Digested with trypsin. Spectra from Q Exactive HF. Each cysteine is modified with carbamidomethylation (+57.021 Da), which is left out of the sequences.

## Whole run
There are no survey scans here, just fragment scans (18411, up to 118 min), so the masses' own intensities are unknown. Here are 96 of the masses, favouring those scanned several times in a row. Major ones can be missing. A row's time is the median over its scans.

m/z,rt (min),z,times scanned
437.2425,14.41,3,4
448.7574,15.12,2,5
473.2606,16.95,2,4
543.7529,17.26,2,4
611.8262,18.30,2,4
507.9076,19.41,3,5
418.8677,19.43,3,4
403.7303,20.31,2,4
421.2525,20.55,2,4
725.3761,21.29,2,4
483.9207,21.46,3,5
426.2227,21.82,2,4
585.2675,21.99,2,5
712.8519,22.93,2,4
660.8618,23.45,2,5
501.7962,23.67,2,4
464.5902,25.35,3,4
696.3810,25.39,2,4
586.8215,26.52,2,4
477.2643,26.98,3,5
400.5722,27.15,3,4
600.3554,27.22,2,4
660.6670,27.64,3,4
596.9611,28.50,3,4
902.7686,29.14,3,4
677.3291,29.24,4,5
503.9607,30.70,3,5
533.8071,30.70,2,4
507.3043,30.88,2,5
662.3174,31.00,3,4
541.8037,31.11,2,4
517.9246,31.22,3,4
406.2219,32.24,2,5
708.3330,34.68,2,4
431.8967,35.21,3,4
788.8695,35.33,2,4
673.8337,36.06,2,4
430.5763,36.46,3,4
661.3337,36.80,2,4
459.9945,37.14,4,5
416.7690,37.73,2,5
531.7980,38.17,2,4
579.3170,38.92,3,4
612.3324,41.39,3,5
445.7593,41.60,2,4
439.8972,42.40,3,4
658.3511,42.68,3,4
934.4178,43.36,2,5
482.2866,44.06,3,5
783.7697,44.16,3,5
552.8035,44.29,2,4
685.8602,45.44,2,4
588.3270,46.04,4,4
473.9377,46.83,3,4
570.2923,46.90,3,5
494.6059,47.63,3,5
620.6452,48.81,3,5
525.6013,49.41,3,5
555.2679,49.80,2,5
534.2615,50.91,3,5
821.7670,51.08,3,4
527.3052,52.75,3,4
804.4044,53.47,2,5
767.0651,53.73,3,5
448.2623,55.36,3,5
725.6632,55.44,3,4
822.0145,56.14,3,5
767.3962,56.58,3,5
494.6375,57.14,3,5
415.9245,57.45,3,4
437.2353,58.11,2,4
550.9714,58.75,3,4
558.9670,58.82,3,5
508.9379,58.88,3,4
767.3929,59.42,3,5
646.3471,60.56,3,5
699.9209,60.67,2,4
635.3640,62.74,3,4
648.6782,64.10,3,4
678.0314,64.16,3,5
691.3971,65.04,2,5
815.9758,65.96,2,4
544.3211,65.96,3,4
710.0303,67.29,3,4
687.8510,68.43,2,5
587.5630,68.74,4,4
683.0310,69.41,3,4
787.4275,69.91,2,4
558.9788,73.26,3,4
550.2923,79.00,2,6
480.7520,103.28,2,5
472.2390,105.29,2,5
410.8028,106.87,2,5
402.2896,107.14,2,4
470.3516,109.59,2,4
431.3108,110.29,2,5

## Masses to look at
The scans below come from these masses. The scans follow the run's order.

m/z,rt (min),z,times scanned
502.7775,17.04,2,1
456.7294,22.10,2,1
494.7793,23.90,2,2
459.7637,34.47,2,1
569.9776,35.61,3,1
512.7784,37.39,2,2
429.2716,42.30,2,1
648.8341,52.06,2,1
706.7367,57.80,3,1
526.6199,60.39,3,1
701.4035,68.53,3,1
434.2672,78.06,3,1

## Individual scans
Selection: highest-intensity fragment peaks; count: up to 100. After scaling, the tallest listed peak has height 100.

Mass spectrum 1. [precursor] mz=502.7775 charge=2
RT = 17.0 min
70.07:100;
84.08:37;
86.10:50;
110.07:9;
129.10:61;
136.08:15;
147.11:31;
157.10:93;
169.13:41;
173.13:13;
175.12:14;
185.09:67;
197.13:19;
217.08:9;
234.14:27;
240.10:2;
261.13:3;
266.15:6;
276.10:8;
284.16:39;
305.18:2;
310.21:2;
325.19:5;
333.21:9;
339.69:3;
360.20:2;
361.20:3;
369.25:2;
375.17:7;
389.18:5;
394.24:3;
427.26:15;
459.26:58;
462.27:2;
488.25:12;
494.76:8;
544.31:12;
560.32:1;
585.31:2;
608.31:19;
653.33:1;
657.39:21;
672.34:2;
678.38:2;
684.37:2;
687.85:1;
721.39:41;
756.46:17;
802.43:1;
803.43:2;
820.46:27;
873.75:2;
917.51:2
Best candidate: SPVIM[Oxidation]QVSK, probability 0.99
Labelled peaks: 70.07 [immonium P]; 84.08 [immonium K-NH3]; 86.10 [immonium L/I]; 129.10 [y(1)-H2O+]; 147.11 [y(1)+]; 157.10 [a(2)+]; 169.13 [int. PV-CO]; 185.09 [b(2)+]; 197.13 [int. PV]; 234.14 [y(2)+]; 261.13 [int. IM[Oxidation]]; 266.15 [b(3)-H2O+]; 276.10 [int. M[Oxidation]Q]; 284.16 [b(3)+]; 310.21 [int. PVI]; 333.21 [y(3)+]; 360.20 [int. VIM[Oxidation]]; 361.20 [y(6)++]; 375.17 [int. M[Oxidation]QV]; 389.18 [int. IM[Oxidation]Q]; 427.26 [y(8)-CH4SO++]; 459.26 [y(8)++]; 488.25 [int. VIM[Oxidation]Q]; 544.31 [y(5)-CH4SO+]; 585.31 [int. PVIM[Oxidation]Q]; 608.31 [y(5)+]; 657.39 [y(6)-CH4SO+]; 672.34 [b(6)+]; 684.37 [int. PVIM[Oxidation]QV]; 721.39 [y(6)+]; 756.46 [y(7)-CH4SO+]; 803.43 [y(7)-NH3+]; 820.46 [y(7)+]; 917.51 [y(8)+]

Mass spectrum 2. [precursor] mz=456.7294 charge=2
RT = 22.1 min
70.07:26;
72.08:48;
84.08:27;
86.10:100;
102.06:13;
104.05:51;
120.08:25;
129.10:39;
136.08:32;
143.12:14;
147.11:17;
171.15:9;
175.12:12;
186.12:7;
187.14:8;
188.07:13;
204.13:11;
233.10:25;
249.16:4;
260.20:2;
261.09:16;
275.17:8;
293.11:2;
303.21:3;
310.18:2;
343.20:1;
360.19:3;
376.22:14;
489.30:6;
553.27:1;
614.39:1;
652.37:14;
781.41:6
Best candidate: MEYLTAGK, probability 0.99
Labelled peaks: 84.08 [immonium K-NH3]; 86.10 [immonium L/I]; 102.06 [immonium E]; 104.05 [immonium M]; 129.10 [y(1)-H2O+]; 136.08 [immonium Y]; 147.11 [y(1)+]; 186.12 [y(2)-H2O+]; 204.13 [y(2)+]; 233.10 [a(2)+]; 261.09 [b(2)+]; 275.17 [y(3)+]; 293.11 [int. EY]; 343.20 [int. LTAG]; 376.22 [y(4)+]; 489.30 [y(5)+]; 652.37 [y(6)+]; 781.41 [y(7)+]

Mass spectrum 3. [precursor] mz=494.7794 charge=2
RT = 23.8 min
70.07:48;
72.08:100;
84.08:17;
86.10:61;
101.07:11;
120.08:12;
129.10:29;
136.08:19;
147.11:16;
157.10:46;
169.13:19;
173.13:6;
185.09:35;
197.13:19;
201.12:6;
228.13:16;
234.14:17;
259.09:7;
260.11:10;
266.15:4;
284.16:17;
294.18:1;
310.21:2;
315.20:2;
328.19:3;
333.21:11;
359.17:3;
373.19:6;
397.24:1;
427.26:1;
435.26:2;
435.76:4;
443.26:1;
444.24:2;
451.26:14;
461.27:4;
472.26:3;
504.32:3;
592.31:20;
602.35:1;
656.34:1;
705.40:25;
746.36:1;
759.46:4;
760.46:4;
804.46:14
Relative to scan 1, the neutral mass is about 16.00 Da lighter. Shared peaks include scan 1's b(2)+, b(3)+, y(1)+, y(2)+ and y(3)+. Moved by the same mass, divided by the ion's charge: that scan's b(6)+ to 656.34, y(5)+ to 592.31, y(6)+ to 705.40, y(7)+ to 804.46, y(8)++ to 451.26.
Best candidate: SPVIMQVSK, probability 0.99
Labelled peaks: 70.07 [immonium P]; 72.08 [immonium V]; 84.08 [immonium K-NH3]; 86.10 [immonium L/I]; 101.07 [immonium Q]; 129.10 [y(1)-H2O+]; 147.11 [y(1)+]; 157.10 [a(2)+]; 169.13 [int. PV-CO]; 185.09 [b(2)+]; 197.13 [int. PV]; 228.13 [int. QV]; 234.14 [y(2)+]; 260.11 [int. MQ]; 266.15 [b(3)-H2O+]; 284.16 [b(3)+]; 310.21 [int. PVI]; 315.20 [y(3)-H2O+]; 333.21 [y(3)+]; 359.17 [int. MQV]; 373.19 [int. IMQ]; 397.24 [b(4)+]; 443.26 [y(4)-H2O+]; 444.24 [y(4)-NH3+]; 451.26 [y(8)++]; 461.27 [y(4)+]; 472.26 [int. VIMQ]; 592.31 [y(5)+]; 656.34 [b(6)+]; 705.40 [y(6)+]; 804.46 [y(7)+]

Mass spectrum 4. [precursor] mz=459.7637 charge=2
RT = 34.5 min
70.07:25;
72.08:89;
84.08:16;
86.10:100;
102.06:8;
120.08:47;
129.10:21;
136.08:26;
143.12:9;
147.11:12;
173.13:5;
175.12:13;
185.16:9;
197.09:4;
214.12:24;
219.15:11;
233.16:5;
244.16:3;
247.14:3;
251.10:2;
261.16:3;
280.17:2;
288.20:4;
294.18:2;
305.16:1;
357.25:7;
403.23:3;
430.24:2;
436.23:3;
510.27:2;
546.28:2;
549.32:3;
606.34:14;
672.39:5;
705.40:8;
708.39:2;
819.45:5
Best candidate: VNVGLNFR, probability 0.99
Labelled peaks: 72.08 [immonium V]; 86.10 [immonium L/I]; 120.08 [immonium F]; 175.12 [y(1)+]; 197.09 [b(2)-NH3+]; 214.12 [b(2)+]; 305.16 [y(2)-NH3+]; 436.23 [y(3)+]; 549.32 [y(4)+]; 606.34 [y(5)+]; 705.40 [y(6)+]; 819.45 [y(7)+]

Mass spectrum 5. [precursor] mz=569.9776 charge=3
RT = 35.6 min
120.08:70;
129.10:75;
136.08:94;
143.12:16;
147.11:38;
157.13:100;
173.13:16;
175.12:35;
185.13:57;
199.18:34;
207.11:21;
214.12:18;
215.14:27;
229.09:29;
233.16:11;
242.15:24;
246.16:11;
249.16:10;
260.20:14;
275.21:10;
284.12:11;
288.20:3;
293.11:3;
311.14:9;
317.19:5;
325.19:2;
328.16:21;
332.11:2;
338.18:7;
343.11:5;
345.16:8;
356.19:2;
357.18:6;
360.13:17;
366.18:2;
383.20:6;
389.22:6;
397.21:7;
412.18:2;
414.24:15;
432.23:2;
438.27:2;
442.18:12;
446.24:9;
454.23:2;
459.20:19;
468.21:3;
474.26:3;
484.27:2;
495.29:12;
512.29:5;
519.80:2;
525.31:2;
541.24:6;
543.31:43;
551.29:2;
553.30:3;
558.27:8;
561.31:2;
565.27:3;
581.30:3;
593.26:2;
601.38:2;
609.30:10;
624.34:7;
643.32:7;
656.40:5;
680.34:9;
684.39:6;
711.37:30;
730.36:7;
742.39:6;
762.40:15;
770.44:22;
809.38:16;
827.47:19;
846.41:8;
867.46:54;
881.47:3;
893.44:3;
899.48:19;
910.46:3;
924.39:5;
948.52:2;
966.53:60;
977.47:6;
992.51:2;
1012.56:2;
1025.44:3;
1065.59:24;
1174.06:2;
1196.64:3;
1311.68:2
Best candidate: ALVNNMVVGVSEGYKK, probability 0.99
Labelled peaks: 129.10 [y(1)-H2O+]; 136.08 [immonium Y]; 147.11 [y(1)+]; 157.13 [a(2)+]; 185.13 [b(2)+]; 275.21 [y(2)+]; 328.16 [int. VNN]; 345.16 [int. NMV]; 356.19 [y(6)++]; 360.13 [int. NNM]; 397.21 [y(7)-NH3++]; 438.27 [y(3)+]; 459.20 [int. VNNM]; 495.29 [y(4)+]; 512.29 [b(5)+]; 624.34 [y(5)+]; 643.32 [b(6)+]; 711.37 [y(6)+]; 742.39 [b(7)+]; 762.40 [y(14)++]; 867.46 [y(8)+]; 948.52 [y(9)-H2O+]; 966.53 [y(9)+]; 1065.59 [y(10)+]; 1196.64 [y(11)+]

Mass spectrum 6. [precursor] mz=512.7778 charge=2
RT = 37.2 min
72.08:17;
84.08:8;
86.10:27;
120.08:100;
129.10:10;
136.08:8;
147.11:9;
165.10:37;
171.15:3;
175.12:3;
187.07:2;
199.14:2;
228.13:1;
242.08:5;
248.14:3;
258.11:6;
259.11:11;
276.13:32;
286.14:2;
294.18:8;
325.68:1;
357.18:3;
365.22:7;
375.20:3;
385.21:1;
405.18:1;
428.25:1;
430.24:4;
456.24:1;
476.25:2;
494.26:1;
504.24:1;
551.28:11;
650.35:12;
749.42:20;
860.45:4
Best candidate: FQVVGEAFK, probability 0.99
Labelled peaks: 72.08 [immonium V]; 84.08 [immonium K-NH3]; 120.08 [immonium F]; 129.10 [y(1)-H2O+]; 147.11 [y(1)+]; 171.15 [int. VV-CO]; 187.07 [int. GE]; 199.14 [int. VV]; 228.13 [int. QV]; 248.14 [a(2)+]; 258.11 [int. GEA]; 259.11 [b(2)-NH3+]; 276.13 [b(2)+]; 286.14 [int. VGE]; 294.18 [y(2)+]; 325.68 [y(6)++]; 357.18 [int. VGEA]; 365.22 [y(3)+]; 375.20 [b(3)+]; 385.21 [int. VVGE]; 405.18 [int. GEAF]; 430.24 [y(8)-H2O++]; 476.25 [y(4)-H2O+]; 494.26 [y(4)+]; 551.28 [y(5)+]; 650.35 [y(6)+]; 749.42 [y(7)+]; 860.45 [y(8)-NH3+]

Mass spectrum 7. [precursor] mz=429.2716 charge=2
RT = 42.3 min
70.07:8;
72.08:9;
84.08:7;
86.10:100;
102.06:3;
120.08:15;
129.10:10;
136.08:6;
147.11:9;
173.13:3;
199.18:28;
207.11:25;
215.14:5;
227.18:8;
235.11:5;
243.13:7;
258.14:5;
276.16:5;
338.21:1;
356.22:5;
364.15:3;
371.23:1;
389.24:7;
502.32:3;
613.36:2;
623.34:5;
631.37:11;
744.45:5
Best candidate: LIELLEK, probability 0.10; alternatively IIEIIEK, probability 0.10; alternatively LIELIEK, probability 0.10; alternatively LIEIIEK, probability 0.10
Labelled peaks for the first candidate: 84.08 [immonium K-NH3]; 86.10 [immonium L/I]; 102.06 [immonium E]; 129.10 [y(1)-H2O+]; 147.11 [y(1)+]; 199.18 [a(2)+]; 215.14 [int. IE-CO]; 227.18 [b(2)+]; 243.13 [int. IE]; 258.14 [y(2)-H2O+]; 276.16 [y(2)+]; 338.21 [b(3)-H2O+]; 356.22 [b(3)+]; 371.23 [y(3)-H2O+]; 389.24 [y(3)+]; 502.32 [y(4)+]; 613.36 [y(5)-H2O+]; 631.37 [y(5)+]; 744.45 [y(6)+]

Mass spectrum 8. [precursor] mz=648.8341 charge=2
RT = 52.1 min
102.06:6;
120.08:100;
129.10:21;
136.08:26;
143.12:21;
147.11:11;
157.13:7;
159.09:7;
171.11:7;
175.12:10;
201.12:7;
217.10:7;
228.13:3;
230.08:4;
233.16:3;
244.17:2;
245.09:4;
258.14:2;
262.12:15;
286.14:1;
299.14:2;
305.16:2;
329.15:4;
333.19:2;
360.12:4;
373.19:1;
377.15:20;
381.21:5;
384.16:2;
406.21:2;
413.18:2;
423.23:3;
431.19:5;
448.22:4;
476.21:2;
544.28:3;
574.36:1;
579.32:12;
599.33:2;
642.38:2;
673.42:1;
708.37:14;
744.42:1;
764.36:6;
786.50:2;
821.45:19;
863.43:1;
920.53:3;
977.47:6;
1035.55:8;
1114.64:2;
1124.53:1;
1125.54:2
Best candidate: FNDVIEGVTFR, probability 0.99
Labelled peaks: 102.06 [immonium E]; 120.08 [immonium F]; 175.12 [y(1)+]; 201.12 [int. VT]; 230.08 [int. ND]; 245.09 [b(2)-NH3+]; 258.14 [int. GVT]; 262.12 [b(2)+]; 286.14 [int. EGV]; 305.16 [y(2)-NH3+]; 329.15 [int. NDV]; 360.12 [b(3)-NH3+]; 377.15 [b(3)+]; 406.21 [y(3)-NH3+]; 423.23 [y(3)+]; 448.22 [a(4)+]; 476.21 [b(4)+]; 579.32 [y(5)+]; 708.37 [y(6)+]; 821.45 [y(7)+]; 920.53 [y(8)+]; 1035.55 [y(9)+]

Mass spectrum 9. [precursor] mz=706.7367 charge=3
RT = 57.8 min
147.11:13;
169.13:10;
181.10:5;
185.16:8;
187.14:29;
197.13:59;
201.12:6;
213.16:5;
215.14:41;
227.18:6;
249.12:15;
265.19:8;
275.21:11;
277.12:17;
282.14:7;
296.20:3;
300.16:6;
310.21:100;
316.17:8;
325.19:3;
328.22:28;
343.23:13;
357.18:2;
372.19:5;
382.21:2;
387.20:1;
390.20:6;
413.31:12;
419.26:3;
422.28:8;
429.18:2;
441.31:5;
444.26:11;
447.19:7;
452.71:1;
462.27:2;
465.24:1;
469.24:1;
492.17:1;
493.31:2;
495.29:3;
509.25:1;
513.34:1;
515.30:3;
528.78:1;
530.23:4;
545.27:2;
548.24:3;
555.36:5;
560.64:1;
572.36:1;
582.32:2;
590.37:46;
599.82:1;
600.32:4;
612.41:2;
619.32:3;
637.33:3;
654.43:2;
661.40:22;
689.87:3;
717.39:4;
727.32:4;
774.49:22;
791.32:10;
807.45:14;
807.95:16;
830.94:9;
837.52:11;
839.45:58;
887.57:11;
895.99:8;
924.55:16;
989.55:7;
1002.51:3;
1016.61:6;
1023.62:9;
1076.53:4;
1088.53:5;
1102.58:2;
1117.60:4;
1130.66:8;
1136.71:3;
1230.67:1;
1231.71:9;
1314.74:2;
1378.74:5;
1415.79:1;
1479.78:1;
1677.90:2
Best candidate: ITLIPTTM[Oxidation]TNELLAPAFKK, probability 0.99
Labelled peaks: 147.11 [y(1)+]; 187.14 [a(2)+]; 197.13 [b(2)-H2O+]; 215.14 [b(2)+]; 227.18 [int. LI]; 275.21 [y(2)+]; 282.14 [int. PTT-H2O]; 300.16 [int. PTT]; 310.21 [b(3)-H2O+]; 316.17 [int. PAF]; 328.22 [b(3)+]; 357.18 [int. NEL]; 387.20 [int. APAF]; 413.31 [a(4)+]; 422.28 [y(3)+]; 441.31 [b(4)+]; 444.26 [int. PAFK]; 447.19 [int. PTTM[Oxidation]]; 492.17 [int. M[Oxidation]TNE]; 493.31 [y(4)+]; 548.24 [int. PTTM[Oxidation]T]; 590.37 [y(5)+]; 661.40 [y(6)+]; 689.87 [y(12)++]; 774.49 [y(7)+]; 807.45 [y(15)-CH4SO++]; 807.95 [y(15)-CH4SO++ 13C]; 830.94 [y(15)-NH3++]; 839.45 [y(15)++]; 887.57 [y(8)+]; 895.99 [y(16)++]; 1016.61 [y(9)+]; 1102.58 [b(10)+]; 1130.66 [y(10)+]; 1231.71 [y(11)+]; 1314.74 [y(12)-CH4SO+]; 1378.74 [y(12)+]; 1415.79 [y(13)-CH4SO+]; 1479.78 [y(13)+]; 1677.90 [y(15)+]

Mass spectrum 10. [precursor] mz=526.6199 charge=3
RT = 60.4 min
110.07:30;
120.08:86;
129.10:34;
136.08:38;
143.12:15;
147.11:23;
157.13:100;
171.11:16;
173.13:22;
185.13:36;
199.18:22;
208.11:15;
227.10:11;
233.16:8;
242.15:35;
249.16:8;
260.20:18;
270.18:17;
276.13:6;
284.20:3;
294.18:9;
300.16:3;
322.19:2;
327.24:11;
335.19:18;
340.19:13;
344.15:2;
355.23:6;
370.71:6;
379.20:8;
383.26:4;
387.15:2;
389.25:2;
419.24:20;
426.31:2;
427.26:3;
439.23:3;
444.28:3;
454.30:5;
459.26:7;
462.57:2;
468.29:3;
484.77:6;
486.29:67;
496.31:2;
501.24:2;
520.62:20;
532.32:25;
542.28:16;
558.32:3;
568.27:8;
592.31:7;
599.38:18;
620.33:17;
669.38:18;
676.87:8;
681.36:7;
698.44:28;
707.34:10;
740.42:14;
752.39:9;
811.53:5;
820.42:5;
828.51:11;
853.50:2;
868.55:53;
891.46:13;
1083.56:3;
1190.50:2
Best candidate: QPLGVDDLAHIFPR, probability 0.99
Labelled peaks: 110.07 [immonium H]; 120.08 [immonium F]; 208.11 [b(2)-H2O+]; 270.18 [int. LGV]; 300.16 [int. DLA]; 322.19 [int. LAH]; 335.19 [y(5)++]; 344.15 [int. DDL]; 370.71 [y(6)++]; 379.20 [b(4)-NH3+]; 387.15 [int. GVDD]; 419.24 [y(3)+]; 427.26 [y(7)++]; 484.77 [y(8)++]; 520.62 [precursor-H2O+++]; 532.32 [y(4)+]; 542.28 [y(9)++]; 592.31 [b(6)-H2O+]; 620.33 [y(11)++]; 669.38 [y(5)+]; 676.87 [y(12)++]; 707.34 [b(7)-H2O+]; 740.42 [y(6)+]; 820.42 [b(8)-H2O+]; 853.50 [y(7)+]; 891.46 [b(9)-H2O+]; 1083.56 [y(9)+]

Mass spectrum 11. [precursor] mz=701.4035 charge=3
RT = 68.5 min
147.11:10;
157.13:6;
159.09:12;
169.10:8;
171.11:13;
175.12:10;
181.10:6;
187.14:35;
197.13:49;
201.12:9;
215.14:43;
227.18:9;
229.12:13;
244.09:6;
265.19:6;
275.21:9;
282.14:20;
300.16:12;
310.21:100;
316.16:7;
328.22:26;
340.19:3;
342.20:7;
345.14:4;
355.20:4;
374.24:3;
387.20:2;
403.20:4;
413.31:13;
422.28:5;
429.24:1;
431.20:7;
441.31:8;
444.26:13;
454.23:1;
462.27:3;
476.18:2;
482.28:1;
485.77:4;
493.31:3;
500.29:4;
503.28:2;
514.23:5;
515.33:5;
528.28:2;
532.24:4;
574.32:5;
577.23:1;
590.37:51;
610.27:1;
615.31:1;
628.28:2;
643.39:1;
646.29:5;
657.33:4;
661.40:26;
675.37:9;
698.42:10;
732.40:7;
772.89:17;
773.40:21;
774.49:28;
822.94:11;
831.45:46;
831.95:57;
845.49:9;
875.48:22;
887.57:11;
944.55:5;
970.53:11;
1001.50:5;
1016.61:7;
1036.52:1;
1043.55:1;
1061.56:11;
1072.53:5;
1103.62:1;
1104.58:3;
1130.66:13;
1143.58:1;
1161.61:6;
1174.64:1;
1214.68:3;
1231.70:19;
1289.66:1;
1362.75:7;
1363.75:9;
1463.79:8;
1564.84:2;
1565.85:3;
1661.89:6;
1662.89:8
Compared with scan 9, this peptide measures about 16.00 Da lighter. Recurring here: scan 9's y(4)+, y(5)+, y(6)+, y(7)+, y(8)+, y(9)+, y(10)+ and y(11)+. Shifted by that mass, divided by the ion's charge: that scan's y(12)+ to 1362.75, y(13)+ to 1463.79, y(15)+ to 1661.89, y(15)++ to 831.45.
Best candidate: ITLIPTTMTNELLAPAFKK, probability 0.99
Labelled peaks: 147.11 [y(1)+]; 169.10 [int. AP]; 187.14 [a(2)+]; 197.13 [b(2)-H2O+]; 215.14 [b(2)+]; 227.18 [int. LI]; 244.09 [int. NE]; 275.21 [y(2)+]; 282.14 [int. PTT-H2O]; 300.16 [int. PTT]; 310.21 [b(3)-H2O+]; 316.16 [int. PAF]; 328.22 [b(3)+]; 345.14 [int. TNE]; 387.20 [int. APAF]; 413.31 [a(4)+]; 422.28 [y(3)+]; 431.20 [int. PTTM]; 441.31 [b(4)+]; 444.26 [int. PAFK]; 476.18 [int. MTNE]; 493.31 [y(4)+]; 532.24 [int. PTTMT]; 590.37 [y(5)+]; 646.29 [int. PTTMTN]; 661.40 [y(6)+]; 732.40 [y(13)++]; 774.49 [y(7)+]; 822.94 [y(15)-NH3++]; 831.45 [y(15)++]; 831.95 [y(15)++ 13C]; 887.57 [y(8)+]; 1016.61 [y(9)+]; 1130.66 [y(10)+]; 1214.68 [y(11)-NH3+]; 1231.70 [y(11)+]; 1362.75 [y(12)+]; 1363.75 [y(12)+ 13C]; 1463.79 [y(13)+]; 1564.84 [y(14)+]; 1661.89 [y(15)+]; 1662.89 [y(15)+ 13C]

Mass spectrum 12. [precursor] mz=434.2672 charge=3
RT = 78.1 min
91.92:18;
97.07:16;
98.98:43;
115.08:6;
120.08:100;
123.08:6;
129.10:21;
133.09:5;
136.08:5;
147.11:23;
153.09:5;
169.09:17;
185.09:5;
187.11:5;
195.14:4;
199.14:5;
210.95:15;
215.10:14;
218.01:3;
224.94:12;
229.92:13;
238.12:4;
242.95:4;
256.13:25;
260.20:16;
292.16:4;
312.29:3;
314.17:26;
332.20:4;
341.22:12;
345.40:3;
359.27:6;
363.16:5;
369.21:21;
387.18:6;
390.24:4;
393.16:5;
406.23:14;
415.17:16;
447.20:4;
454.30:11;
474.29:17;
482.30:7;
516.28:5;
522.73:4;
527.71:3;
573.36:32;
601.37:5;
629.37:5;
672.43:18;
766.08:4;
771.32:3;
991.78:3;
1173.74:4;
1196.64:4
Best candidate: LPSALFVVDVLK, probability 0.99
Labelled peaks: 120.08 [immonium F]; 129.10 [y(1)-H2O+]; 147.11 [y(1)+]; 238.12 [int. PSA-H2O]; 256.13 [int. PSA]; 260.20 [y(2)+]; 314.17 [int. VVD]; 332.20 [int. ALF]; 341.22 [a(4)+]; 359.27 [y(3)+]; 369.21 [b(4)+]; 454.30 [a(5)+]; 474.29 [y(4)+]; 482.30 [b(5)+]; 516.28 [int. PSALF]; 573.36 [y(5)+]; 601.37 [a(6)+]; 629.37 [b(6)+]; 672.43 [y(6)+]

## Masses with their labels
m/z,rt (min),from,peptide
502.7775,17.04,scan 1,SPVIM[Oxidation]QVSK
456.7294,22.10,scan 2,MEYLTAGK
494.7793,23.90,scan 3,SPVIMQVSK
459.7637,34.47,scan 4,VNVGLNFR
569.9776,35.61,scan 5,ALVNNMVVGVSEGYKK
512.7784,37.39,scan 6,FQVVGEAFK
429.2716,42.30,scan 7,LIELLEK (only a guess)
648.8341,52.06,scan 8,FNDVIEGVTFR
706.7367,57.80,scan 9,ITLIPTTM[Oxidation]TNELLAPAFKK
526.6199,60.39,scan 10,QPLGVDDLAHIFPR
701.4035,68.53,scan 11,ITLIPTTMTNELLAPAFKK
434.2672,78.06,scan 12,LPSALFVVDVLK